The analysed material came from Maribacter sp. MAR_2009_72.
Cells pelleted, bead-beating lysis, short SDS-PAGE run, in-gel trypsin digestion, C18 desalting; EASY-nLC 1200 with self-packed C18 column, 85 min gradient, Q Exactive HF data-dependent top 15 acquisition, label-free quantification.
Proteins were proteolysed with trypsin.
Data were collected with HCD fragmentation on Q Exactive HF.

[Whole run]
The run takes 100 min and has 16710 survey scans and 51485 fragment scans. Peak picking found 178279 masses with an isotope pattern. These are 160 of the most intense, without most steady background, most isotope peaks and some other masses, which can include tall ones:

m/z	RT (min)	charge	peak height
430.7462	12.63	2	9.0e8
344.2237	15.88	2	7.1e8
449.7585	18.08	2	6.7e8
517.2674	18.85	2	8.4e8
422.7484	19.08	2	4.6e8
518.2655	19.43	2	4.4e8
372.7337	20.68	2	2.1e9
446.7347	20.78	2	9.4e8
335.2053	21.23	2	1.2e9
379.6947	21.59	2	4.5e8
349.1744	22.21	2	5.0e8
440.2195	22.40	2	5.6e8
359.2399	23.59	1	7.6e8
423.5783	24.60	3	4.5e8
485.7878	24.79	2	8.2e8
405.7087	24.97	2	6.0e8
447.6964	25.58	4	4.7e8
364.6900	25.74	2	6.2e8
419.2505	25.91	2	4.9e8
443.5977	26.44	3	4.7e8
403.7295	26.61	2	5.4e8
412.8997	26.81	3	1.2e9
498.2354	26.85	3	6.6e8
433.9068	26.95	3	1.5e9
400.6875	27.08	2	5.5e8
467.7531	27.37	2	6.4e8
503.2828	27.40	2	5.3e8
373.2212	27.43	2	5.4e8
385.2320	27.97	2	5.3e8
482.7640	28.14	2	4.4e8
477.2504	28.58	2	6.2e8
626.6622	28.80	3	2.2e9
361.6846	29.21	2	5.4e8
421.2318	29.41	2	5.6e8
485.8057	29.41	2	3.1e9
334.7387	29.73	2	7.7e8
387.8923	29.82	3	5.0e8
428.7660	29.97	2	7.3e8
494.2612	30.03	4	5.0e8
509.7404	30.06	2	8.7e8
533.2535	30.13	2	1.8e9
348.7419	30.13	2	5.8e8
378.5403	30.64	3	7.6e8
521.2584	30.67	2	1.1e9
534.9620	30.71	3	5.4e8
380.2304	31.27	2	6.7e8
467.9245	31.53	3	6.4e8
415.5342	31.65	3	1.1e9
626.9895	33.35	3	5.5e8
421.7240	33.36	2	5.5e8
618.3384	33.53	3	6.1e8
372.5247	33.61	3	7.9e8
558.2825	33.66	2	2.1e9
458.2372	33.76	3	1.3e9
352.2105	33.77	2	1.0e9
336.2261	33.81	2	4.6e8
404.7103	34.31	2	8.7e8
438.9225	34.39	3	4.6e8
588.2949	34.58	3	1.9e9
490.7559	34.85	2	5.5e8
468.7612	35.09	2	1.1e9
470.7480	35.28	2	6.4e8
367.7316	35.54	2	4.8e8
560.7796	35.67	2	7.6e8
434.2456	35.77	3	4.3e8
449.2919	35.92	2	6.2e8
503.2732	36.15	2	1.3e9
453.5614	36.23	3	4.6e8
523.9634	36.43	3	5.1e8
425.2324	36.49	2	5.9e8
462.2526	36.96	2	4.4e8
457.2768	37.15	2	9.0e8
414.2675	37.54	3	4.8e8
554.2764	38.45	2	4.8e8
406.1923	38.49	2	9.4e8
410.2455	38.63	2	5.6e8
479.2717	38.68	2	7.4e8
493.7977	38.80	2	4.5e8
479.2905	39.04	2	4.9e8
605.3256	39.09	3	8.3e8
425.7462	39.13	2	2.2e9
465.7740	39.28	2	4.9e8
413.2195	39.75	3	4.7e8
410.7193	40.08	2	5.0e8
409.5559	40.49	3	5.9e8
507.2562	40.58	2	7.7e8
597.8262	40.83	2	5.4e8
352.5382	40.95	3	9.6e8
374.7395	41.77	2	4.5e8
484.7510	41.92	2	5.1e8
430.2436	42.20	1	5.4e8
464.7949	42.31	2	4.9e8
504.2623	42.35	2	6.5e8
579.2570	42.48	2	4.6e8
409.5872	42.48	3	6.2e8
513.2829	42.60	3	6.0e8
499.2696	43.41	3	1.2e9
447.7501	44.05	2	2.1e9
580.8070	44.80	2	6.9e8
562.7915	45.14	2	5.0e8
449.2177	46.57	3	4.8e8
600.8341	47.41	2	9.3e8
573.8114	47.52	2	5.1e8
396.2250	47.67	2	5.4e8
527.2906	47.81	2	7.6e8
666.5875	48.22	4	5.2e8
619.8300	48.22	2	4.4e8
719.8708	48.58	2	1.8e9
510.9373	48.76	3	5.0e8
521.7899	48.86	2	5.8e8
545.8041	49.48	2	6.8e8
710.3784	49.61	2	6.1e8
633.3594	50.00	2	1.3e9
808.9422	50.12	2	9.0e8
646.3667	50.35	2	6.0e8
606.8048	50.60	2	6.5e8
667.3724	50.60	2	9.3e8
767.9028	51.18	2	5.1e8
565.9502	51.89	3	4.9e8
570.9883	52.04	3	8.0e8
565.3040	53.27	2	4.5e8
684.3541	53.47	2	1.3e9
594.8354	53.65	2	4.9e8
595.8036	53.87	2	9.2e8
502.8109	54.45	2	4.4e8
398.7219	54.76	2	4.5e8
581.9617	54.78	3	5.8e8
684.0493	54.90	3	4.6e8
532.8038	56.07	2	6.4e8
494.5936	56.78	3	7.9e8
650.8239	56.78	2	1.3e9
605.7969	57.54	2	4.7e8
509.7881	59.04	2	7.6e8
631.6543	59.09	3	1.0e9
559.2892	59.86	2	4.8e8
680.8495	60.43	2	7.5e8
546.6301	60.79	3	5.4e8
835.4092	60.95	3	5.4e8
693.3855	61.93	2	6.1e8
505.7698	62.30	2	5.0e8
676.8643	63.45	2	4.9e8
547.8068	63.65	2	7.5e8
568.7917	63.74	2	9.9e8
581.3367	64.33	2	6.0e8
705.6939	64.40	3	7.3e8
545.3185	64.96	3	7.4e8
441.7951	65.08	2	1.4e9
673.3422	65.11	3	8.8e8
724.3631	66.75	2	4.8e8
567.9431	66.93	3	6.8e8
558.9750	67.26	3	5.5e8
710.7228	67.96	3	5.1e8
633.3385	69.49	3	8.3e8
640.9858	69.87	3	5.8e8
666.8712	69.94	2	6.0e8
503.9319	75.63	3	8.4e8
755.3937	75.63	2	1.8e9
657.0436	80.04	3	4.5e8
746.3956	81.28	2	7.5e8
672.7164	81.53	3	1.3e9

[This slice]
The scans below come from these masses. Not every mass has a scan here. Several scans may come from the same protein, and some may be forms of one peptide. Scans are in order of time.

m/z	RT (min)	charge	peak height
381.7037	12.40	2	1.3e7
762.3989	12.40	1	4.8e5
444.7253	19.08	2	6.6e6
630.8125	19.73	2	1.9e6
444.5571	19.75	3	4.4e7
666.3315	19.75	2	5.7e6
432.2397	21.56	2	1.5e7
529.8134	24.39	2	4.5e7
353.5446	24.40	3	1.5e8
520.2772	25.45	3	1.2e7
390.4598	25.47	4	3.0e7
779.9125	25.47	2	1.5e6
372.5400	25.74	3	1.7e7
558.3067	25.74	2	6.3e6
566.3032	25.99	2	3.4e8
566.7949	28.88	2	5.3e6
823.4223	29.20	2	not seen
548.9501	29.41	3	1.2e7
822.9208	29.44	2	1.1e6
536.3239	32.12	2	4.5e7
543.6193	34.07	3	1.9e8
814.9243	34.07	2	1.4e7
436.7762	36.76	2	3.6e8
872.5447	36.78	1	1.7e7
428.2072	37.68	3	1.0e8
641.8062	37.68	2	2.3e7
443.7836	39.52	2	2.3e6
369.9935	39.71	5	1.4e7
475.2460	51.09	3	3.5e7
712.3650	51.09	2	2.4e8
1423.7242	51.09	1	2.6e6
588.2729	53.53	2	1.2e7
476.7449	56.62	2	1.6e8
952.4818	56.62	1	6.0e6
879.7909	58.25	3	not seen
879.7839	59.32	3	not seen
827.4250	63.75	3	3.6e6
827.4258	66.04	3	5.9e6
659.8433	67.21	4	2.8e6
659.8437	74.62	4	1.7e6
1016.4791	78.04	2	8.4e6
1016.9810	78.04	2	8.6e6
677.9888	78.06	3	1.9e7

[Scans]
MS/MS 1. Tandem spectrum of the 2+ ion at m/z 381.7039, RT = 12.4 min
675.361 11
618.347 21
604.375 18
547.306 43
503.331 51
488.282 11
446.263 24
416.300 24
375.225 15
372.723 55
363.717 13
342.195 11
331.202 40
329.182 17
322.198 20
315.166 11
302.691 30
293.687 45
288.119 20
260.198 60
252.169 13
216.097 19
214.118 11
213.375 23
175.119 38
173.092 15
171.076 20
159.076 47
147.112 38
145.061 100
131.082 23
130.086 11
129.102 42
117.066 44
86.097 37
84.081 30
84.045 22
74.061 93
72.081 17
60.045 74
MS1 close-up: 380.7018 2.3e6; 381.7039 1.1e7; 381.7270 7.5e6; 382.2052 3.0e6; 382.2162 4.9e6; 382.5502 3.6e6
Candidates:
1) SGATADLK: 99%
Source protein: Aconitate hydratase A (SAMN05192540_2338, A0A1H4PQ24, Maribacter dokdonensis)
Explained peaks: 60.045: a1; 74.061: imm. T; 84.081: imm. K-NH3; 86.097: imm. L/I; 117.066: a2; 129.102: y1-H2O; 130.086: y1-NH3; 145.061: b2; 147.112: y1; 173.092: int(AT); 216.097: b3; 260.198: y2; 288.119: int(TAD); 329.182: y7-H2O++; 375.225: y3; 446.263: y4; 547.306: y5; 618.347: y6; 675.361: y7

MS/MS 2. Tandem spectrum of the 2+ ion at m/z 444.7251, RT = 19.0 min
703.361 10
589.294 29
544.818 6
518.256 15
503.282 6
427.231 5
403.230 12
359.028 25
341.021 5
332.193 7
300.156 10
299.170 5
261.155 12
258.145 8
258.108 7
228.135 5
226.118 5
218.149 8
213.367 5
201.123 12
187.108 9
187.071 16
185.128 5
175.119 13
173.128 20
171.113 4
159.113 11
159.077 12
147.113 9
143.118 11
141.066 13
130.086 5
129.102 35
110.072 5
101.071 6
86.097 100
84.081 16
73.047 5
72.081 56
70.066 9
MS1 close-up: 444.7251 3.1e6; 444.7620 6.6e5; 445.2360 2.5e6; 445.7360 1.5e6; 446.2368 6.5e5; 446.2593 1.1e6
Candidates:
1) ADIADAANK: 99%
Source protein: Aconitate hydratase A (SAMN05192540_2338, A0A1H4PQ24, Maribacter dokdonensis)
Explained peaks: 84.081: imm. K-NH3; 86.097: imm. L/I; 129.102: y1-H2O; 130.086: y1-NH3; 147.113: y1; 159.077: a2; 185.128: int(IA); 187.071: b2; 258.108: int(ADA); 261.155: y2; 300.156: b3; 332.193: y3; 403.230: y4; 518.256: y5; 589.294: y6

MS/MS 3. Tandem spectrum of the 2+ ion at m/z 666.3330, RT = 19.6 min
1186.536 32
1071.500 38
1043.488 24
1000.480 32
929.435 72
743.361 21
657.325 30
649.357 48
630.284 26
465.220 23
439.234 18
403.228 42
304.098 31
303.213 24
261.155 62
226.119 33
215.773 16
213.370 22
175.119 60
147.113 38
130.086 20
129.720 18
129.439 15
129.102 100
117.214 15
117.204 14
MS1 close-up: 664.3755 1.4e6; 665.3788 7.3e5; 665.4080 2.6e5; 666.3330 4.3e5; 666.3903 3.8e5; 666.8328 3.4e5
Relative to scan 2, the neutral mass is about 443.22 Da heavier. Recurring here: that scan's y1, y2 and y4. Shifted by that mass: that scan's b2 to 630.284 (b6 here), b3 to 743.361 (b7 here).
Candidates:
1) ATDRADIADAANK: 99%
Source protein: Aconitate hydratase A (SAMN05192540_2338, A0A1H4PQ24, Maribacter dokdonensis)
Explained peaks: 129.102: y1-H2O; 130.086: y1-NH3; 147.113: y1; 261.155: y2; 403.228: y4; 465.220: b9++; 630.284: b6; 657.325: precursor-H2O++; 743.361: b7; 929.435: b9; 1000.480: b10; 1071.500: b11

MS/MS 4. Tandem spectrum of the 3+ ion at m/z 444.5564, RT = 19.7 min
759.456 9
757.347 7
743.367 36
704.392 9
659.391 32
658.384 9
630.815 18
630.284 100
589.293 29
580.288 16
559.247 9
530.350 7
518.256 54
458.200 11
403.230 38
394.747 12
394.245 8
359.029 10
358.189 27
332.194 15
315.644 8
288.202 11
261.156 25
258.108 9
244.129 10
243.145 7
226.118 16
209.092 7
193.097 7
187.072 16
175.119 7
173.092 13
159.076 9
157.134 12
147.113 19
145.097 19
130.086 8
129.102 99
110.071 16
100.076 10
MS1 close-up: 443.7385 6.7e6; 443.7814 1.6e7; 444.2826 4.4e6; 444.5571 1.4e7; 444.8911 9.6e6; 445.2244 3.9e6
The same neutral mass as scan 3, at another charge and at about the same time. The peaks in common include scan 3's b6, b7, y1, y2 and y4.
Candidates:
1) ATDRADIADAANK: 99%
Source protein: Aconitate hydratase A (SAMN05192540_2338, A0A1H4PQ24, Maribacter dokdonensis)
Explained peaks: 129.102: y1-H2O; 130.086: y1-NH3; 145.097: a2; 147.113: y1; 159.076: int(AD-CO); 173.092: b2; 187.072: int(AD); 243.145: y2-H2O; 244.129: y2-NH3; 258.108: int(ADA); 261.156: y2; 315.644: b6++; 332.194: y3; 403.230: y4; 458.200: int(DRAD); 518.256: y5; 580.288: y11++; 589.293: y6; 630.284: b6; 630.815: y12++; 743.367: b7

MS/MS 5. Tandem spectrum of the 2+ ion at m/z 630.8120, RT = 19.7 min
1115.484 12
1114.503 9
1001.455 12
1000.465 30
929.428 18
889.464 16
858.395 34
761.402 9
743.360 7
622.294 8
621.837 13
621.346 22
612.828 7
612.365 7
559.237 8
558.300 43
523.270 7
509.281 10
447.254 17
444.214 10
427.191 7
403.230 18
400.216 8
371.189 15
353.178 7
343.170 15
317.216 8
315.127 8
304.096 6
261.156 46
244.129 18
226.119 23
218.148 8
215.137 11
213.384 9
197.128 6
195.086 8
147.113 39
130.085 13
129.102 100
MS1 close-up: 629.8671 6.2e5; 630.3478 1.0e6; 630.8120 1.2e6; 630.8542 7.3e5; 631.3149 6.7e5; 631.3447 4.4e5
Relative to scan 4, the neutral mass is about 71.04 Da lighter. The two peak together, so the shorter may have broken off the longer in the ion source. Shared peaks include that scan's y1, y2 and y4. Shifted by that mass: scan 4's b6 to 559.237 (b5 here).
Candidates:
1) TDRADIADAANK: 99%
Source protein: Aconitate hydratase A (SAMN05192540_2338, A0A1H4PQ24, Maribacter dokdonensis)
Explained peaks: 129.102: y1-H2O; 130.085: y1-NH3; 147.113: y1; 244.129: y2-NH3; 261.156: y2; 343.170: int(DRA); 371.189: int(ADIA); 403.230: y4; 427.191: b4-NH3; 444.214: b4; 559.237: b5; 622.294: precursor-NH3++; 743.360: b7; 858.395: b8; 929.428: b9; 1000.465: b10; 1114.503: b11

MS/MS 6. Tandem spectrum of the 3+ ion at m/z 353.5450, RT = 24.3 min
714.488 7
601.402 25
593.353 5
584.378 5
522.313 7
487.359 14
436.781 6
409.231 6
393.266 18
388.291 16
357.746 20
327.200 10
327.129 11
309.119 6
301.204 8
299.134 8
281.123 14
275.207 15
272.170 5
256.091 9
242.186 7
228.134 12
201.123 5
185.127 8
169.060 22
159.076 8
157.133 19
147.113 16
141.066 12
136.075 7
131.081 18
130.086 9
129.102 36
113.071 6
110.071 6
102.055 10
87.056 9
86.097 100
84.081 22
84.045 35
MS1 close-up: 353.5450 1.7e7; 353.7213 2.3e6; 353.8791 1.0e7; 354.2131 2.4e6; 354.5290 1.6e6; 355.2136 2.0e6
Candidates:
1) EGSALNVIKK: 99%
Source protein: a variant or close relative of Aconitate hydratase A (SAMN05192540_2338, A0A1H4PQ24, Maribacter dokdonensis)
Explained peaks: 84.045: imm. E-H2O; 84.081: imm. K-NH3; 86.097: imm. L/I; 87.056: imm. N; 102.055: a1; 129.102: y1-H2O; 130.086: y1-NH3; 147.113: y1; 157.133: int(AL-CO); 159.076: a2; 169.060: b2-H2O; 185.127: int(AL); 228.134: int(LN); 242.186: int(IK); 256.091: b3-H2O; 275.207: y2; 301.204: y5++; 327.129: b4-H2O; 327.200: int(LNV); 357.746: y6++; 388.291: y3; 393.266: y7++; 436.781: y8++; 487.359: y4; 584.378: y5-NH3; 601.402: y5; 714.488: y6

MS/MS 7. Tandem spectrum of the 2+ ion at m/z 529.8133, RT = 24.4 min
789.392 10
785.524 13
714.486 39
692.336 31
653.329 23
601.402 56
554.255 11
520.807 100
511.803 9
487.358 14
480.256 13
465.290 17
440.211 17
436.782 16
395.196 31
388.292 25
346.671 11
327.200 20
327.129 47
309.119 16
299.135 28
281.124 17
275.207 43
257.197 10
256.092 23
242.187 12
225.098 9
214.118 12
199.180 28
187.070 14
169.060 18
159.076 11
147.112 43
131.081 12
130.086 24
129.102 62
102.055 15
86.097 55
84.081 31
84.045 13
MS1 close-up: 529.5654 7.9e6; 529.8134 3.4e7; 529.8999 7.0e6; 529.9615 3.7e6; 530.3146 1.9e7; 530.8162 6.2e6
Same neutral mass as scan 6, at another charge and at about the same time. Shared peaks include that scan's y1, y2, y3, y4, y5, y6 and y8++.
Candidates:
1) EGSALNVIKK: 99%
Source protein: a variant or close relative of Aconitate hydratase A (SAMN05192540_2338, A0A1H4PQ24, Maribacter dokdonensis)
Explained peaks: 84.045: imm. E-H2O; 84.081: imm. K-NH3; 86.097: imm. L/I; 102.055: a1; 129.102: y1-H2O; 130.086: y1-NH3; 147.112: y1; 159.076: a2; 169.060: b2-H2O; 187.070: b2; 214.118: int(NV); 242.187: int(IK); 256.092: b3-H2O; 257.197: y2-H2O; 275.207: y2; 327.129: b4-H2O; 327.200: int(LNV); 388.292: y3; 436.782: y8++; 440.211: b5-H2O; 465.290: y9++; 487.358: y4; 520.807: precursor-H2O++; 554.255: b6-H2O; 601.402: y5; 653.329: b7-H2O; 714.486: y6; 785.524: y7

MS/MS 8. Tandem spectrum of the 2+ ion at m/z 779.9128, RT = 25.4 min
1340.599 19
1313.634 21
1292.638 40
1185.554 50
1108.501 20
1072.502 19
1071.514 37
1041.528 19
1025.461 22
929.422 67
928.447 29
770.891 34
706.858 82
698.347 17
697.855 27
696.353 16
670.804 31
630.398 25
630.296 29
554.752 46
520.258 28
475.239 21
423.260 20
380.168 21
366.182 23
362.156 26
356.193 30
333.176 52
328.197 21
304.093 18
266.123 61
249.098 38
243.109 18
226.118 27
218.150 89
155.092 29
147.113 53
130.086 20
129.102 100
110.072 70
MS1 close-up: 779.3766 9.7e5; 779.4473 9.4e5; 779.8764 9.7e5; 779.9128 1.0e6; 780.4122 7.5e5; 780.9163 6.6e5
Compared with scan 3, the neutral mass is about 227.16 Da heavier. Shared peaks include scan 3's b6, b9, b11 and y1. Moved by the same mass: scan 3's y4 to 630.398 (y6 here).
Candidates:
1) ATDRADIADAANKVK: 90%
Source protein: Aconitate hydratase A (SAMN05192540_2338, A0A1H4PQ24, Maribacter dokdonensis)
Explained peaks: 129.102: y1-H2O; 130.086: y1-NH3; 147.113: y1; 630.296: b6; 630.398: y6; 697.855: b14-H2O++; 698.347: b14-NH3++; 706.858: b14++; 929.422: b9; 1071.514: b11; 1185.554: b12; 1313.634: b13

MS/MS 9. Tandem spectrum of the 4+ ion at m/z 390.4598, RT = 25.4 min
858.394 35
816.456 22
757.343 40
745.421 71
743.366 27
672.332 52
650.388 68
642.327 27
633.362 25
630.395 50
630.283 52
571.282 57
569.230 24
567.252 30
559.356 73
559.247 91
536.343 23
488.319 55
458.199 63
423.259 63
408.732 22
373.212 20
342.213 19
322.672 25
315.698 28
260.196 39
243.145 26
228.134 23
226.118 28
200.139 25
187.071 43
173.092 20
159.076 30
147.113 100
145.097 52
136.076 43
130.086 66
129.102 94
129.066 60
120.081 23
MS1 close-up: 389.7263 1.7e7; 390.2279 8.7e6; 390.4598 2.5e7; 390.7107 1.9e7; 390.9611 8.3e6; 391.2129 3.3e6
The same neutral mass as scan 8, in a different charge state and at about the same time. Shared peaks include scan 8's b6, y1 and y6.
Candidates:
1) ATDRADIADAANKVK: 99%
Source protein: Aconitate hydratase A (SAMN05192540_2338, A0A1H4PQ24, Maribacter dokdonensis)
Explained peaks: 129.102: y1-H2O; 130.086: y1-NH3; 145.097: a2; 147.113: y1; 173.092: b2; 315.698: y6++; 342.213: int(NKV); 373.212: y7++; 408.732: y8++; 458.199: int(DRAD); 488.319: y4; 559.356: y5; 630.283: b6; 630.395: y6; 743.366: b7; 745.421: y7; 816.456: y8

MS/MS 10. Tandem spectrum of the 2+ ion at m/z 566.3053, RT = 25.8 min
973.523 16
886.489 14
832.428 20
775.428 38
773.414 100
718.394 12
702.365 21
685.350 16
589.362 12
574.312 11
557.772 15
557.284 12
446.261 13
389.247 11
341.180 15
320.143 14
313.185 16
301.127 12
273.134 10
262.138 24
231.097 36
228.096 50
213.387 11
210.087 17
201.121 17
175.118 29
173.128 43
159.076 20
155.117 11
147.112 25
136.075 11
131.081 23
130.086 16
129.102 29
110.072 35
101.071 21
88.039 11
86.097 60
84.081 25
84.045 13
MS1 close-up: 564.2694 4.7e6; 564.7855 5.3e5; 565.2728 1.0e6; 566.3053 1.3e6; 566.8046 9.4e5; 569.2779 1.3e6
Candidates:
1) ASSIAQQAIDK: 50%
2) ASSIAQQALDK: 50%
Mass alone cannot separate the I and L versions.
Source protein: Aconitate hydratase A (SAMN05192540_2338, A0A1H4PQ24, Maribacter dokdonensis)
Explained peaks for the first candidate: 84.045: imm. Q-NH3; 84.081: imm. K-NH3; 86.097: imm. L/I; 88.039: imm. D; 101.071: imm. Q; 129.102: y1-H2O; 130.086: y1-NH3; 131.081: a2; 147.112: y1; 159.076: b2; 173.128: int(SI-CO); 201.121: int(SI); 228.096: b3-H2O; 262.138: y2; 313.185: int(IAQ); 341.180: b4-H2O; 446.261: y4; 557.284: y5-NH3; 574.312: y5; 685.350: y6-NH3; 702.365: y6; 773.414: y7; 886.489: y8; 973.523: y9

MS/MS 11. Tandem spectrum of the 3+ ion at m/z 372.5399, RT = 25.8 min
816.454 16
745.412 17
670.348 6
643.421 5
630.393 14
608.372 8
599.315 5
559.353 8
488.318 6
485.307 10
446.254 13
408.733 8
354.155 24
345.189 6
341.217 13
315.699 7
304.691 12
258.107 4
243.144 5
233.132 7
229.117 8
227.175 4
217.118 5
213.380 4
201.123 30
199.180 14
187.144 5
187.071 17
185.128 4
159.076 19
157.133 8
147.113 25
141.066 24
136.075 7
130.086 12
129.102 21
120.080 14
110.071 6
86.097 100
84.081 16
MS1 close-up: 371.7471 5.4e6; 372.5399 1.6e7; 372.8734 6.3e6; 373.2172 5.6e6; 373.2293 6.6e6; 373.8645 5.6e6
Relative to scan 2, the neutral mass is about 227.16 Da heavier. Shared peaks include scan 2's b2 and y1. Moved by the same mass: that scan's y2 to 488.318 (y4 here), y3 to 559.353 (y5 here), y4 to 630.393 (y6 here), y5 to 745.412 (y7 here), y6 to 816.454 (y8 here).
Candidates:
1) ADIADAANKVK: 99%
Source protein: Aconitate hydratase A (SAMN05192540_2338, A0A1H4PQ24, Maribacter dokdonensis)
Explained peaks: 84.081: imm. K-NH3; 86.097: imm. L/I; 129.102: y1-H2O; 130.086: y1-NH3; 147.113: y1; 157.133: int(IA-CO); 159.076: a2; 185.128: int(IA); 187.071: b2; 201.123: int(DI-CO); 229.117: int(DI); 243.144: int(NK); 258.107: int(ADA); 315.699: y6++; 408.733: y8++; 488.318: y4; 559.353: y5; 630.393: y6; 745.412: y7; 816.454: y8

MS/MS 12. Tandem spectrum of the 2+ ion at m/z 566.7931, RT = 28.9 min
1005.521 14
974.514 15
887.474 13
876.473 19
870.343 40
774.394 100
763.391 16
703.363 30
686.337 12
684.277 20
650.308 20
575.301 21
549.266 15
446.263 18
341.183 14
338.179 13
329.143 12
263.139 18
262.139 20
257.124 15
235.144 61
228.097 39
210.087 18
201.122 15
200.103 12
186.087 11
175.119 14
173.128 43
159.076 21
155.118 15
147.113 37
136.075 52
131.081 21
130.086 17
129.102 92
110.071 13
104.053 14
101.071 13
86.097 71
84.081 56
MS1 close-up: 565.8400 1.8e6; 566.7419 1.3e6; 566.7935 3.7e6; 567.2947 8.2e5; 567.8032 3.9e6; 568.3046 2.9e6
Candidates:
1) ASSIAQQ[+0.9840]AIDK: 50%
2) ASSIAQQ[+0.9840]ALDK: 50%
Mass alone cannot separate the I and L versions.
Source protein: Aconitate hydratase A (SAMN05192540_2338, A0A1H4PQ24, Maribacter dokdonensis)
Explained peaks for the first candidate: 84.081: imm. K-NH3; 86.097: imm. L/I; 101.071: imm. Q; 129.102: y1-H2O; 130.086: y1-NH3; 131.081: a2; 147.113: y1; 159.076: b2; 173.128: int(SI-CO); 200.103: int(AQ); 201.122: int(SI); 228.097: b3-H2O; 262.139: y2; 329.143: int(AQQ[+0.9840]); 341.183: b4-H2O; 446.263: y4; 575.301: y5; 686.337: y6-NH3; 703.363: y6; 774.394: y7; 887.474: y8; 974.514: y9

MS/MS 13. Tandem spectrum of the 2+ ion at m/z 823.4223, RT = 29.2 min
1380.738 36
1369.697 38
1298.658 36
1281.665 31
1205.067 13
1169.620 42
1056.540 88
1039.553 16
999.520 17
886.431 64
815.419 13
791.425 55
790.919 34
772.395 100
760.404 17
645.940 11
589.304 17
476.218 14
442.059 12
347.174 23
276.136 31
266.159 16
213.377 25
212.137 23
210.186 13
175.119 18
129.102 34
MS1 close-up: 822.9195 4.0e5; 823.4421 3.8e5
Candidates:
1) M[+15.9949]KAELGINPGSEQVR via the M+1 peak: 99%
Source protein: Aconitate hydratase A (SAMN05192540_2338, A0A1H4PQ24, Maribacter dokdonensis)
Explained peaks: 175.119: y1; 212.137: b2-CH4SO; 276.136: b2; 347.174: b3; 476.218: b4; 589.304: b5; 772.395: y7; 790.919: precursor-CH4SO++; 791.425: precursor-CH4SO++ iso1; 886.431: y8; 999.520: y9; 1056.540: y10; 1169.620: y11; 1281.665: y12-NH3; 1298.658: y12; 1369.697: y13

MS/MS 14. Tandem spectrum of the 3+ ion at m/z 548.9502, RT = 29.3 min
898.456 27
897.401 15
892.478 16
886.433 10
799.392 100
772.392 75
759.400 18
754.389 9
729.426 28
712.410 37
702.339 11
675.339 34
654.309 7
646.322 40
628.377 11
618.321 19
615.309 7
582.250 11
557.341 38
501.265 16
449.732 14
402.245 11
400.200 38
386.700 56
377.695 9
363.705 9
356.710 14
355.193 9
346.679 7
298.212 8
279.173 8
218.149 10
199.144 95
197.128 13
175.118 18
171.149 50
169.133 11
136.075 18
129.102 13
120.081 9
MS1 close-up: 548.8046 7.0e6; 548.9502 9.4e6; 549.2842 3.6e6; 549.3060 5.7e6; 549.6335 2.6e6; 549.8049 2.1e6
Candidates:
1) M[+15.9949]KAELGINPGSEQVR: 99%
Source protein: Aconitate hydratase A (SAMN05192540_2338, A0A1H4PQ24, Maribacter dokdonensis)
Explained peaks: 175.118: y1; 377.695: y7-H2O++; 386.700: y7++; 402.245: y3; 618.321: y5; 646.322: b6; 675.339: y6; 754.389: y7-H2O; 759.400: b7; 772.392: y7; 886.433: y8
Probably mixed in: VVVPSNPADAK/2 at m/z 548.80, with 199.144: b2; 218.149: y2; 298.212: b3; 501.265: y5; 615.309: y6; 702.339: y7; 799.392: y8; 898.456: y9

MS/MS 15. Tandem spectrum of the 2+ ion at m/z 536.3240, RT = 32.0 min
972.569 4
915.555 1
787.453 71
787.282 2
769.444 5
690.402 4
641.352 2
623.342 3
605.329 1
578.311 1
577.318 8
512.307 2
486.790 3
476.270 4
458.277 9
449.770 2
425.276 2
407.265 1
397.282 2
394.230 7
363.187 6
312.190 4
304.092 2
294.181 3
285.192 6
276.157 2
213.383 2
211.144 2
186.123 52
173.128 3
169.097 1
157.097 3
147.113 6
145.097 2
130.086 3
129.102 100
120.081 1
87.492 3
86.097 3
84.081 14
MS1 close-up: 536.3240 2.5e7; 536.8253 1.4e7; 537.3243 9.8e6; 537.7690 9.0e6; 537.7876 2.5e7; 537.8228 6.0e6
Candidates:
1) VGKPLTLSEK: 99%
Source protein: Aconitate hydratase A (SAMN05192540_2338, A0A1H4PQ24, Maribacter dokdonensis)
Explained peaks: 84.081: imm. K-NH3; 86.097: imm. L/I; 129.102: a2; 130.086: y1-NH3; 147.113: y1; 157.097: b2; 186.123: int(GK); 211.144: int(PL); 276.157: y2; 285.192: b3; 294.181: int(PLT-H2O); 312.190: int(PLT); 363.187: y3; 394.230: y7++; 425.276: int(PLTL); 458.277: y8++; 476.270: y4; 486.790: y9++; 512.307: int(PLTLS); 577.318: y5; 641.352: int(PLTLSE); 690.402: y6; 769.444: y7-H2O; 787.453: y7; 915.555: y8; 972.569: y9

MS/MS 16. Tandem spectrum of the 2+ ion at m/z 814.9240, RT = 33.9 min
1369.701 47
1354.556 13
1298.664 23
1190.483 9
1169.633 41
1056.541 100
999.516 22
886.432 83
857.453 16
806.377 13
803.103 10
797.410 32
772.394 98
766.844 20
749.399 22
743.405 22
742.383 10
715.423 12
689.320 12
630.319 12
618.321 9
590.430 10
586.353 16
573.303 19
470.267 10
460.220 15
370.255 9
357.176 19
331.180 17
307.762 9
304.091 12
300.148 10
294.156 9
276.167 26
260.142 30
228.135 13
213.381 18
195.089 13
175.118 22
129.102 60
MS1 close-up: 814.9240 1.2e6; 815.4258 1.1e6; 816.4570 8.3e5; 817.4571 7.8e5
Compared with scan 14, this peptide measures about 16.00 Da lighter. The peaks in common include that scan's y1, y5, y7 and y8. Moved by the same mass: that scan's b6 to 630.319, b7 to 743.405.
Candidates:
1) MKAELGINPGSEQVR: 99%
Source protein: Aconitate hydratase A (SAMN05192540_2338, A0A1H4PQ24, Maribacter dokdonensis)
Explained peaks: 175.118: y1; 228.135: int(IN); 260.142: b2; 331.180: b3; 357.176: int(EQV); 460.220: b4; 573.303: b5; 618.321: y5; 630.319: b6; 743.405: b7; 749.399: y14++; 772.394: y7; 857.453: b8; 886.432: y8; 999.516: y9; 1056.541: y10; 1169.633: y11; 1298.664: y12; 1369.701: y13

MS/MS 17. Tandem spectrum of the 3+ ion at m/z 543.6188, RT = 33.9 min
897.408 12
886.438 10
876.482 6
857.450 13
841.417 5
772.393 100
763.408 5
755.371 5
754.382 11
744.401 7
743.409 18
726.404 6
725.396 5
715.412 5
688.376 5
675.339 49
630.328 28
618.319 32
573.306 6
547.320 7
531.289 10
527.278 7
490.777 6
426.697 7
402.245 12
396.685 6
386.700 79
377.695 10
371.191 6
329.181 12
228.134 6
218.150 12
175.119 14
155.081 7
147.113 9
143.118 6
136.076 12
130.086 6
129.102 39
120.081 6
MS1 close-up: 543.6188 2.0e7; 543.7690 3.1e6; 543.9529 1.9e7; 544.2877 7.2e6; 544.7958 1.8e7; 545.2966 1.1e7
Same neutral mass as scan 16, in a different charge state and at about the same time. Recurring here: that scan's b5, b6, b7, b8, y1, y5, y7 and y8.
Candidates:
1) MKAELGINPGSEQVR: 98%
Source protein: Aconitate hydratase A (SAMN05192540_2338, A0A1H4PQ24, Maribacter dokdonensis)
Explained peaks: 155.081: int(PG); 175.119: y1; 228.134: int(IN); 329.181: int(KAE); 371.191: int(AELG); 377.695: y7-H2O++; 386.700: y7++; 402.245: y3; 531.289: y4; 573.306: b5; 618.319: y5; 630.328: b6; 675.339: y6; 715.412: a7; 725.396: b7-H2O; 743.409: b7; 754.382: y7-H2O; 755.371: y7-NH3; 772.393: y7; 857.450: b8; 886.438: y8

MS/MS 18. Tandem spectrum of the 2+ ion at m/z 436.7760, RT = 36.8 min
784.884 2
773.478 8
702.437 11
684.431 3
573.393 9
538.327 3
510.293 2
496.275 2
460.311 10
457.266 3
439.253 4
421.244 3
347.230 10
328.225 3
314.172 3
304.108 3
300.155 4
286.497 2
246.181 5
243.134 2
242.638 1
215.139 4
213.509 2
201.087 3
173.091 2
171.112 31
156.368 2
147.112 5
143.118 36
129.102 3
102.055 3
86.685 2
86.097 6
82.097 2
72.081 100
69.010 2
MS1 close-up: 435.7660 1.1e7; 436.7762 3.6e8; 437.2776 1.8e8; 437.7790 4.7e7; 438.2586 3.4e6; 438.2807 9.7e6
Candidates:
1) VAEILTVK: 99%
Source protein: Aconitate hydratase A (SAMN05192540_2338, A0A1H4PQ24, Maribacter dokdonensis)
Explained peaks: 72.081: imm. V; 86.097: imm. L/I; 102.055: imm. E; 129.102: y1-H2O; 143.118: a2; 147.112: y1; 171.112: b2; 173.091: int(AE-CO); 201.087: int(AE); 215.139: int(LT); 243.134: int(EI); 246.181: y2; 300.155: b3; 314.172: int(AEI); 328.225: int(ILT); 347.230: y3; 457.266: int(EILT); 460.311: y4; 573.393: y5; 684.431: y6-H2O; 702.437: y6; 773.478: y7

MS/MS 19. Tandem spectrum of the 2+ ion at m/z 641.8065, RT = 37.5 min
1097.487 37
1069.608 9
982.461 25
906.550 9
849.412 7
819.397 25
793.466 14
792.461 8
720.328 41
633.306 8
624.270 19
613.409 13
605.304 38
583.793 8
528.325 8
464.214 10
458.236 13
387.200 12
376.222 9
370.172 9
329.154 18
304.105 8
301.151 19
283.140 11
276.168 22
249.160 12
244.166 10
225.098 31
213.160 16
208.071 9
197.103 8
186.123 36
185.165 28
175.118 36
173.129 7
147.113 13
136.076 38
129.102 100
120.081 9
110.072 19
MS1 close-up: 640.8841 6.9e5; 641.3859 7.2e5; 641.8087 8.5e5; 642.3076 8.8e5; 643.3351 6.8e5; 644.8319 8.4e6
Candidates:
1) GKDYVDFAPDR: 99%
Source protein: Aconitate hydratase A (SAMN05192540_2338, A0A1H4PQ24, Maribacter dokdonensis)
Explained peaks: 120.081: imm. F; 136.076: imm. Y; 175.118: y1; 186.123: b2; 283.140: b3-H2O; 301.151: b3; 370.172: y3-NH3; 387.200: y3; 458.236: y4; 464.214: b4; 605.304: y5; 720.328: y6; 819.397: y7; 982.461: y8; 1097.487: y9

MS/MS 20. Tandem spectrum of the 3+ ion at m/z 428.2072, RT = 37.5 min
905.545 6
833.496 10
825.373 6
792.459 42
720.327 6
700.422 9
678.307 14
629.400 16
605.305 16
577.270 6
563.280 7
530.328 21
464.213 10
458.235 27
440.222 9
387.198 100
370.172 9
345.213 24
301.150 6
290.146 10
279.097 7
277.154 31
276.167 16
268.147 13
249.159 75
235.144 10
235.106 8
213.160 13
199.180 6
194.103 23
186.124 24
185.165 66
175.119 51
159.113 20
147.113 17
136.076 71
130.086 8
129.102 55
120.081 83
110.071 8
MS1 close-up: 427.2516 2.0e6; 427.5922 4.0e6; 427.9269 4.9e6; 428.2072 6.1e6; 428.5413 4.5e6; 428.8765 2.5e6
The same neutral mass as scan 19, in a different charge state and at about the same time. Shared peaks include that scan's b2, b3, b4, y1, y3, y4, y5 and y6.
Candidates:
1) GKDYVDFAPDR: 99%
Source protein: Aconitate hydratase A (SAMN05192540_2338, A0A1H4PQ24, Maribacter dokdonensis)
Explained peaks: 120.081: imm. F; 136.076: imm. Y; 175.119: y1; 186.124: b2; 194.103: y3++; 279.097: int(DY); 290.146: y2; 301.150: b3; 370.172: y3-NH3; 387.198: y3; 440.222: y4-H2O; 458.235: y4; 464.213: b4; 563.280: b5; 605.305: y5; 678.307: b6; 720.327: y6; 825.373: b7
Probably mixed in: VIYIYVGKPTK/3 at m/z 427.59, with 147.113: y1; 213.160: b2; 345.213: y3; 530.328: y5; 629.400: y6; 792.459: y7; 905.545: y8

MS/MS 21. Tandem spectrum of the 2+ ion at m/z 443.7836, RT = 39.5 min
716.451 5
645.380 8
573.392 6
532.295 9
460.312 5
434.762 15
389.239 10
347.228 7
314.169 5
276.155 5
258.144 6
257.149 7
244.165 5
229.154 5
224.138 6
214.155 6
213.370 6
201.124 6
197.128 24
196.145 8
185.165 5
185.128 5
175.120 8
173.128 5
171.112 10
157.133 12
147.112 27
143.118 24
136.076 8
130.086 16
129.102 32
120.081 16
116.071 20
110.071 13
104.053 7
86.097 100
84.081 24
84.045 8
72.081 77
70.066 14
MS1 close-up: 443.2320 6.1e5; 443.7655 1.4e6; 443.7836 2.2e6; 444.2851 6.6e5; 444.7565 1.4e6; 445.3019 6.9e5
Against scan 18, this peptide measures about 14.02 Da heavier. Recurring here: that scan's b2, y1, y3, y4 and y5. Shifted by that mass: scan 18's b3 to 314.169, y6 to 716.451.
Candidates:
1) VAE[+14.0157]ILTVK: 90%
Source protein: Aconitate hydratase A (SAMN05192540_2338, A0A1H4PQ24, Maribacter dokdonensis)
Explained peaks: 72.081: imm. V; 84.081: imm. K-NH3; 86.097: imm. L/I; 129.102: y1-H2O; 130.086: y1-NH3; 143.118: a2; 147.112: y1; 171.112: b2; 173.128: int(TV-CO); 201.124: int(TV); 229.154: y2-NH3; 257.149: int(E[+14.0157]I); 314.169: b3; 347.228: y3; 460.312: y4; 573.392: y5; 716.451: y6

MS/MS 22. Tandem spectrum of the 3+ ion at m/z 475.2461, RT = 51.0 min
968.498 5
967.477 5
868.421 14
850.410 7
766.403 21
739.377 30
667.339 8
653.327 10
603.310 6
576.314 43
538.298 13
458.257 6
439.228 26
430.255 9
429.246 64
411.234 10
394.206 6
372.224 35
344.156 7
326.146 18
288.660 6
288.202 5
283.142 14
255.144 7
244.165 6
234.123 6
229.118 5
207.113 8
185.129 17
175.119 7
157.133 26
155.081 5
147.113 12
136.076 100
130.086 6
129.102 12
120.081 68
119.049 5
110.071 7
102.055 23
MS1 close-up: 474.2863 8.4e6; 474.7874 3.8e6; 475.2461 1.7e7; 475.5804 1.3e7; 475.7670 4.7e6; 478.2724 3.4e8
Candidates:
1) GGTGAIVEYFGPGAK: 99%
Source protein: a variant or close relative of Aconitate hydratase A (SAMN05192540_2338, A0A1H4PQ24, Maribacter dokdonensis)
Explained peaks: 102.055: imm. E; 120.081: imm. F; 129.102: y1-H2O; 130.086: y1-NH3; 136.076: imm. Y; 147.113: y1; 155.081: int(GP); 157.133: int(AI-CO); 185.129: int(AI); 229.118: int(VE); 283.142: int(GPGA); 288.660: y6++; 326.146: b5-H2O; 344.156: b5; 372.224: y4; 429.246: y5; 439.228: b6-H2O; 538.298: b7-H2O; 576.314: y6; 667.339: b8-H2O; 739.377: y7; 850.410: y8-H2O; 868.421: y8

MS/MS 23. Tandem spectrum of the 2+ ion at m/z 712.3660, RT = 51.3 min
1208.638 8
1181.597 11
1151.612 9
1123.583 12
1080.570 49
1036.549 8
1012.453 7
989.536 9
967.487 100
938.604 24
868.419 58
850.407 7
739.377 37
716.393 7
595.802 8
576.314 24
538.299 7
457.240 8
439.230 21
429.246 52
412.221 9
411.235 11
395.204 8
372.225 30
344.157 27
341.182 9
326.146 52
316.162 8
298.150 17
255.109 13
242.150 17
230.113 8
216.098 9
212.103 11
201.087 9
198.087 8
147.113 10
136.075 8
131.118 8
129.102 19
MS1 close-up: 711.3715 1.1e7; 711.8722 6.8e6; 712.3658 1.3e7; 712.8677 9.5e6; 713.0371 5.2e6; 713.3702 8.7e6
Same neutral mass as scan 22, at another charge and at about the same time. Recurring here: that scan's b5, y1, y4, y5, y6, y7 and y8.
Candidates:
1) GGTGAIVEYFGPGAK: 99%
Source protein: a variant or close relative of Aconitate hydratase A (SAMN05192540_2338, A0A1H4PQ24, Maribacter dokdonensis)
Explained peaks: 129.102: y1-H2O; 136.075: imm. Y; 147.113: y1; 198.087: b3-H2O; 212.103: int(GPG); 216.098: b3; 230.113: int(TGA); 242.150: int(GAI); 255.109: b4-H2O; 316.162: a5; 326.146: b5-H2O; 344.157: b5; 372.225: y4; 412.221: y5-NH3; 429.246: y5; 439.230: b6-H2O; 457.240: b6; 538.299: b7-H2O; 576.314: y6; 739.377: y7; 850.407: y8-H2O; 868.419: y8; 967.487: y9; 1080.570: y10; 1151.612: y11; 1208.638: y12

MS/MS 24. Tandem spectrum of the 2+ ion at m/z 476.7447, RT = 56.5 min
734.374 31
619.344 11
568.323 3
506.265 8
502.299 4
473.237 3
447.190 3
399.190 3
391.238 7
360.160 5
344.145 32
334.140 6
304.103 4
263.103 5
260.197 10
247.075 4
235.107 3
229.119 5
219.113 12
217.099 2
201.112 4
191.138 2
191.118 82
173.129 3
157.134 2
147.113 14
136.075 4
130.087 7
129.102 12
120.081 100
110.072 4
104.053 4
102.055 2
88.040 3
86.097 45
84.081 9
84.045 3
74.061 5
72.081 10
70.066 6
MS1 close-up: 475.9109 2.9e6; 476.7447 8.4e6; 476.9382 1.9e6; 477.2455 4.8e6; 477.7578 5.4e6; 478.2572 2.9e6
Candidates:
1) AFDIDMIK: 99%
Source protein: Aconitate hydratase A (SAMN05192540_2338, A0A1H4PQ24, Maribacter dokdonensis)
Explained peaks: 84.081: imm. K-NH3; 86.097: imm. L/I; 88.040: imm. D; 104.053: imm. M; 120.081: imm. F; 129.102: y1-H2O; 130.087: y1-NH3; 147.113: y1; 191.118: a2; 219.113: b2; 229.119: int(DI); 235.107: int(FD-CO); 247.075: int(DM); 260.197: y2; 263.103: int(FD); 334.140: b3; 344.145: int(DID); 360.160: int(IDM); 391.238: y3; 506.265: y4; 619.344: y5; 734.374: y6

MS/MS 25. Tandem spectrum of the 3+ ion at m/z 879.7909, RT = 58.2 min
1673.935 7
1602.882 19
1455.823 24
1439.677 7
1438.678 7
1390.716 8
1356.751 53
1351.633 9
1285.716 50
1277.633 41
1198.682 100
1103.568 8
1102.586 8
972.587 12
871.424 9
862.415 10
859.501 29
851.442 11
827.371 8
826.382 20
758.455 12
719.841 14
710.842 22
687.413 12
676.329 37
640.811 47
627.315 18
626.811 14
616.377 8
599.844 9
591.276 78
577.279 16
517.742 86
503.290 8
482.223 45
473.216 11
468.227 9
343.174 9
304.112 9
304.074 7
Candidates:
1) RADGNPNTHAFVASPEITAAIAISGR via the M+1 peak: 99%
Source protein: a variant or close relative of Aconitate hydratase A (SAMN05192540_2338, A0A1H4PQ24, Maribacter dokdonensis)
Explained peaks: 343.174: b3; 473.216: b9-H2O++; 482.223: b9++; 503.290: y5; 517.742: b10++; 591.276: b11++; 599.844: y12++; 616.377: y6; 640.811: b12++; 676.329: b13++; 687.413: y7; 710.842: b14-H2O++; 719.841: b14++; 758.455: y8; 826.382: b8; 859.501: y9; 972.587: y10; 1198.682: y12; 1285.716: y13; 1351.633: b13; 1356.751: y14; 1438.678: b14; 1439.677: b14 iso1; 1455.823: y15; 1602.882: y16; 1673.935: y17

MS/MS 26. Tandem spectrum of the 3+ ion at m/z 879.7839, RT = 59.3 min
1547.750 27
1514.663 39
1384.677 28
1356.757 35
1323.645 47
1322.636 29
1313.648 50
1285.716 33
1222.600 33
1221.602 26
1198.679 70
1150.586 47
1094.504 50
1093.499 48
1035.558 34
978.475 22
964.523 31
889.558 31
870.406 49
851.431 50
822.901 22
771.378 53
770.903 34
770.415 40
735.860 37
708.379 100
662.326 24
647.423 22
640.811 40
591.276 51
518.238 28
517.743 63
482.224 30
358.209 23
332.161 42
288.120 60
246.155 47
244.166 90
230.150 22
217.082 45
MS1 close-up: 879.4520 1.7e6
Candidates:
1) RADGNPNTHAFVASPEITAAIAISGR via the M+1 peak: 60%
2) something unlisted: 40%
Source protein: a variant or close relative of Aconitate hydratase A (SAMN05192540_2338, A0A1H4PQ24, Maribacter dokdonensis), if the peptide is right
Explained peaks: 482.224: b9++; 517.743: b10++; 591.276: b11++; 640.811: b12++; 1150.586: b23-H2O++; 1198.679: y12; 1285.716: y13; 1356.757: y14

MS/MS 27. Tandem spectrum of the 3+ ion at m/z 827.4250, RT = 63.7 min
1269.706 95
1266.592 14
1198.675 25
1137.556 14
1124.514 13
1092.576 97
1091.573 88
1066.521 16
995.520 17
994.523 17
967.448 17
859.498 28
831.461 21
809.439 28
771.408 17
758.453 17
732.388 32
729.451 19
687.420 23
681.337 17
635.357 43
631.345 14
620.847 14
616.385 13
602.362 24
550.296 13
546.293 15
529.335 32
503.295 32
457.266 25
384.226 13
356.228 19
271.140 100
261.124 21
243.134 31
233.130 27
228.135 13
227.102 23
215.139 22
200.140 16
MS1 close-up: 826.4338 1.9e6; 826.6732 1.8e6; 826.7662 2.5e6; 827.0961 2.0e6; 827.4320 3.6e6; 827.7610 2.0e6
Candidates:
1) ADGNPNTHAFVASPEITAAIAISGR: 90%
Source protein: a variant or close relative of Aconitate hydratase A (SAMN05192540_2338, A0A1H4PQ24, Maribacter dokdonensis)
Explained peaks: 503.295: y5; 616.385: y6; 687.420: y7; 758.453: y8; 859.498: y9; 1124.514: b11; 1198.675: y12
Probably mixed in: IELSSSAQTEINLPYVTATASGPK/3 at m/z 826.43, with 243.134: b2; 631.345: y7; 732.388: y8; 831.461: y9; 994.523: y10; 1091.573: y11

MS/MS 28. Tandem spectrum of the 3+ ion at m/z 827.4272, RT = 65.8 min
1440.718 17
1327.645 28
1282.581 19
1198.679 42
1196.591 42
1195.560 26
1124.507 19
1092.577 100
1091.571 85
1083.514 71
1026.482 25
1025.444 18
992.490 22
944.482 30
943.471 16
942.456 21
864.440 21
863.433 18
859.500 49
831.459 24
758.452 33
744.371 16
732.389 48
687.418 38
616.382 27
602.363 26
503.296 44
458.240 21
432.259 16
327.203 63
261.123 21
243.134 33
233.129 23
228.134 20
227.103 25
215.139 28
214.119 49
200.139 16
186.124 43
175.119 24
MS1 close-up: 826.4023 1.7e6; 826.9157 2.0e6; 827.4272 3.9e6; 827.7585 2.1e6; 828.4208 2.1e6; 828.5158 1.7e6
Same precursor as scan 27, but 2 min later. Shared peaks include that scan's b11, y5, y6, y7, y8, y9 and y12.
Candidates:
1) ADGNPNTHAFVASPEITAAIAISGR: 90%
Source protein: a variant or close relative of Aconitate hydratase A (SAMN05192540_2338, A0A1H4PQ24, Maribacter dokdonensis)
Explained peaks: 175.119: y1; 327.203: int(AAIA); 432.259: y4; 503.296: y5; 616.382: y6; 687.418: y7; 758.452: y8; 859.500: y9; 1025.444: b10; 1124.507: b11; 1195.560: b12; 1196.591: y24-NH3++; 1198.679: y12; 1282.581: b13

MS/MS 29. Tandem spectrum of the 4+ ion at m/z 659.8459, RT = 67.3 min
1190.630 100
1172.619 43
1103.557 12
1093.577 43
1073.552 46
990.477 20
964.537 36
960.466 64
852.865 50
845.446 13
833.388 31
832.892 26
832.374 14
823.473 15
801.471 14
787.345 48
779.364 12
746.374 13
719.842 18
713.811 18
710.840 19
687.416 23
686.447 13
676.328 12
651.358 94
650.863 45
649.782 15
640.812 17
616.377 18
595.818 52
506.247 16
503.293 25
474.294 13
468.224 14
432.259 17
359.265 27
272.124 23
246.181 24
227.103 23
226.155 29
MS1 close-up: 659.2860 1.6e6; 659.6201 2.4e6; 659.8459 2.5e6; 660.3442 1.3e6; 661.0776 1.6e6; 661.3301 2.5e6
Compared with scan 28, this peptide measures about 156.09 Da heavier. Recurring here: scan 28's y4, y5, y6 and y7.
Candidates:
1) RADGNPNTHAFVASPEITAAIAISGR: 90%
Source protein: a variant or close relative of Aconitate hydratase A (SAMN05192540_2338, A0A1H4PQ24, Maribacter dokdonensis)
Explained peaks: 432.259: y4; 503.293: y5; 616.377: y6; 640.812: b12++; 676.328: b13++; 687.416: y7; 710.840: b14-H2O++; 719.842: b14++; 832.892: b16++; 833.388: b16++ iso1

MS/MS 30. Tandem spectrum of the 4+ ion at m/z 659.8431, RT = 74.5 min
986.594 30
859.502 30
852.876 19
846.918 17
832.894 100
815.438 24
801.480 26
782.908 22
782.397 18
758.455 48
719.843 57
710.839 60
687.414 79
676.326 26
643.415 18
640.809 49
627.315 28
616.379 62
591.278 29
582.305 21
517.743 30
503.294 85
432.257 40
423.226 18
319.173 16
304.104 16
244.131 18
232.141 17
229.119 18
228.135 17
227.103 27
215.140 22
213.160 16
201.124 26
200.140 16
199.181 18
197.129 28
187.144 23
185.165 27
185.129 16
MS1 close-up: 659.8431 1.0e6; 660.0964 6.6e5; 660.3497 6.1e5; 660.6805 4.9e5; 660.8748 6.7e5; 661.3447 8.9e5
The same precursor as scan 29, but 7 min later. Shared peaks include that scan's b12++, b13++, b14++, b16++, y4, y5, y6 and y7.
Candidates:
1) RADGNPNTHAFVASPEITAAIAISGR: 99%
Source protein: a variant or close relative of Aconitate hydratase A (SAMN05192540_2338, A0A1H4PQ24, Maribacter dokdonensis)
Explained peaks: 185.129: int(AI); 187.144: int(IT-CO); 197.129: int(IT-H2O); 201.124: int(IS); 215.140: int(IT); 227.103: int(PE); 232.141: y2; 244.131: int(TAA); 319.173: y3; 432.257: y4; 503.294: y5; 517.743: b10++; 591.278: b11++; 616.379: y6; 640.809: b12++; 676.326: b13++; 687.414: y7; 710.839: b14-H2O++; 719.843: b14++; 758.455: y8; 832.894: b16++; 859.502: y9

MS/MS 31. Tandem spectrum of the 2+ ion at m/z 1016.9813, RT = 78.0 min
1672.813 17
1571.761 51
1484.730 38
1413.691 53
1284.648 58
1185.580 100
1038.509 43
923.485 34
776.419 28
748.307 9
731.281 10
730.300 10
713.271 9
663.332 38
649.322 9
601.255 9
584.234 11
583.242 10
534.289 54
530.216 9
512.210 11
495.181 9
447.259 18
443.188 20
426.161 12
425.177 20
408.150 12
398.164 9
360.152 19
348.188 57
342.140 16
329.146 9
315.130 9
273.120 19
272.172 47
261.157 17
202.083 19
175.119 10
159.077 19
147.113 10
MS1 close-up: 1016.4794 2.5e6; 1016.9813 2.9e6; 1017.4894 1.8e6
Candidates:
1) SANSTSAEVFDFLESVSNK via the M+1 peak: 99%
Source protein: Aconitate hydratase A (SAMN05192540_2338, A0A1H4PQ24, Maribacter dokdonensis)
Explained peaks: 147.113: y1; 159.077: b2; 202.083: int(NS); 261.157: y2; 273.120: b3; 342.140: b4-H2O; 348.188: y3; 360.152: b4; 443.188: b5-H2O; 447.259: y4; 530.216: b6-H2O; 534.289: y5; 601.255: b7-H2O; 663.332: y6; 730.300: b8-H2O; 731.281: b8-NH3; 748.307: b8; 776.419: y7; 923.485: y8; 1038.509: y9; 1185.580: y10; 1284.648: y11; 1413.691: y12; 1484.730: y13; 1571.761: y14; 1672.813: y15

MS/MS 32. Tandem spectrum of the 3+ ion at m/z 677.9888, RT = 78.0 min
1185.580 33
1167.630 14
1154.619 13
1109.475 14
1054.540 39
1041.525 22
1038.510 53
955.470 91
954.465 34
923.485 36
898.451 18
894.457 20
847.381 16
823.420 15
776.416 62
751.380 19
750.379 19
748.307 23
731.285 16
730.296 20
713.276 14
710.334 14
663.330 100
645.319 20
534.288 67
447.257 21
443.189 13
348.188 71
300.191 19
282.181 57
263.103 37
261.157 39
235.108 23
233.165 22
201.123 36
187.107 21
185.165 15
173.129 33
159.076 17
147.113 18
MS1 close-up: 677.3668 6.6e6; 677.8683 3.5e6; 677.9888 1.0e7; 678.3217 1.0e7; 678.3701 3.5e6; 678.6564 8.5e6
Candidates:
1) SANSTSAEVFDFLESVSNK: 99%
Source protein: Aconitate hydratase A (SAMN05192540_2338, A0A1H4PQ24, Maribacter dokdonensis)
Explained peaks: 147.113: y1; 159.076: b2; 187.107: int(SV); 235.108: int(FD-CO); 261.157: y2; 263.103: int(FD); 348.188: y3; 443.189: b5-H2O; 447.257: y4; 534.288: y5; 645.319: y6-H2O; 663.330: y6; 730.296: b8-H2O; 731.285: b8-NH3; 748.307: b8; 776.416: y7; 847.381: b9; 923.485: y8; 1038.510: y9; 1109.475: b11; 1185.580: y10

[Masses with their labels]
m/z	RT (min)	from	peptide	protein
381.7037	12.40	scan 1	SGATADLK	Aconitate hydratase A (A0A1H4PQ24)
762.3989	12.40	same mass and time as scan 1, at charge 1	SGATADLK	Aconitate hydratase A (A0A1H4PQ24)
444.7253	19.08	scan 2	ADIADAANK	Aconitate hydratase A (A0A1H4PQ24)
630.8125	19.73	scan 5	TDRADIADAANK	Aconitate hydratase A (A0A1H4PQ24)
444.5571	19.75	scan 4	ATDRADIADAANK	Aconitate hydratase A (A0A1H4PQ24)
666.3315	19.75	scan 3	ATDRADIADAANK	Aconitate hydratase A (A0A1H4PQ24)
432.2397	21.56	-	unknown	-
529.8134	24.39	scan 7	EGSALNVIKK	a variant or close relative of Aconitate hydratase A (A0A1H4PQ24)
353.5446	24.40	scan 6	EGSALNVIKK	a variant or close relative of Aconitate hydratase A (A0A1H4PQ24)
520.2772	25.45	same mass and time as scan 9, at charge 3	ATDRADIADAANKVK	Aconitate hydratase A (A0A1H4PQ24)
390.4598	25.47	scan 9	ATDRADIADAANKVK	Aconitate hydratase A (A0A1H4PQ24)
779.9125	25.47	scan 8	ATDRADIADAANKVK	Aconitate hydratase A (A0A1H4PQ24)
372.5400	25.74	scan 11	ADIADAANKVK	Aconitate hydratase A (A0A1H4PQ24)
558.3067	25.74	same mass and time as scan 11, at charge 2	ADIADAANKVK	Aconitate hydratase A (A0A1H4PQ24)
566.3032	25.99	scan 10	ASSIAQQAIDK (I or L uncertain)	Aconitate hydratase A (A0A1H4PQ24)
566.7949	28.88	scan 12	ASSIAQQ[+0.9840]AIDK (I or L uncertain)	Aconitate hydratase A (A0A1H4PQ24)
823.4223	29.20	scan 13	M[+15.9949]KAELGINPGSEQVR via the M+1 peak	Aconitate hydratase A (A0A1H4PQ24)
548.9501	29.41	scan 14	M[+15.9949]KAELGINPGSEQVR	Aconitate hydratase A (A0A1H4PQ24)
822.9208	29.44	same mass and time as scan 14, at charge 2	M[+15.9949]KAELGINPGSEQVR	Aconitate hydratase A (A0A1H4PQ24)
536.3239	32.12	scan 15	VGKPLTLSEK	Aconitate hydratase A (A0A1H4PQ24)
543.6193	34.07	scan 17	MKAELGINPGSEQVR	Aconitate hydratase A (A0A1H4PQ24)
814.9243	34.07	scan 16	MKAELGINPGSEQVR	Aconitate hydratase A (A0A1H4PQ24)
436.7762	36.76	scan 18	VAEILTVK	Aconitate hydratase A (A0A1H4PQ24)
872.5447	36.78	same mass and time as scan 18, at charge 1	VAEILTVK	Aconitate hydratase A (A0A1H4PQ24)
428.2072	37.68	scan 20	GKDYVDFAPDR	Aconitate hydratase A (A0A1H4PQ24)
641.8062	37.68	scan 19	GKDYVDFAPDR	Aconitate hydratase A (A0A1H4PQ24)
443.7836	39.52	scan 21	VAE[+14.0157]ILTVK	Aconitate hydratase A (A0A1H4PQ24)
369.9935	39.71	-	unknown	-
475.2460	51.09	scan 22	GGTGAIVEYFGPGAK	a variant or close relative of Aconitate hydratase A (A0A1H4PQ24)
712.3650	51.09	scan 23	GGTGAIVEYFGPGAK	a variant or close relative of Aconitate hydratase A (A0A1H4PQ24)
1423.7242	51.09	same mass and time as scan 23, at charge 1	GGTGAIVEYFGPGAK	a variant or close relative of Aconitate hydratase A (A0A1H4PQ24)
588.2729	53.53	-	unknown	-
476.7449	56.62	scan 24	AFDIDMIK	Aconitate hydratase A (A0A1H4PQ24)
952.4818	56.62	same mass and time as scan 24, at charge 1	AFDIDMIK	Aconitate hydratase A (A0A1H4PQ24)
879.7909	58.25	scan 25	RADGNPNTHAFVASPEITAAIAISGR via the M+1 peak	a variant or close relative of Aconitate hydratase A (A0A1H4PQ24)
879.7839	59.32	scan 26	RADGNPNTHAFVASPEITAAIAISGR via the M+1 peak (uncertain)	a variant or close relative of Aconitate hydratase A (A0A1H4PQ24), if the peptide is right
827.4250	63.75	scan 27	ADGNPNTHAFVASPEITAAIAISGR	a variant or close relative of Aconitate hydratase A (A0A1H4PQ24)
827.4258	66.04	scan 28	ADGNPNTHAFVASPEITAAIAISGR	a variant or close relative of Aconitate hydratase A (A0A1H4PQ24)
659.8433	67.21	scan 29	RADGNPNTHAFVASPEITAAIAISGR	a variant or close relative of Aconitate hydratase A (A0A1H4PQ24)
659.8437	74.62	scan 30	RADGNPNTHAFVASPEITAAIAISGR	a variant or close relative of Aconitate hydratase A (A0A1H4PQ24)
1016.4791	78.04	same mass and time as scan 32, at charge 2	SANSTSAEVFDFLESVSNK	Aconitate hydratase A (A0A1H4PQ24)
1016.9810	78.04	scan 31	SANSTSAEVFDFLESVSNK via the M+1 peak	Aconitate hydratase A (A0A1H4PQ24)
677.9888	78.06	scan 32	SANSTSAEVFDFLESVSNK	Aconitate hydratase A (A0A1H4PQ24)

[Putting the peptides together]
- Scans 1, 2, 3, 4, 5, 6, 7, 8, 9, 10, 11, 12, 13, 14, 15, 16, 17, 18, 19, 20, 21, 22, 23, 24, 25, 27, 28, 29, 30, 31 and 32: 17 peptides of Aconitate hydratase A (SAMN05192540_2338, A0A1H4PQ24, Maribacter dokdonensis) or of its close relatives. Scan 26 may belong here too.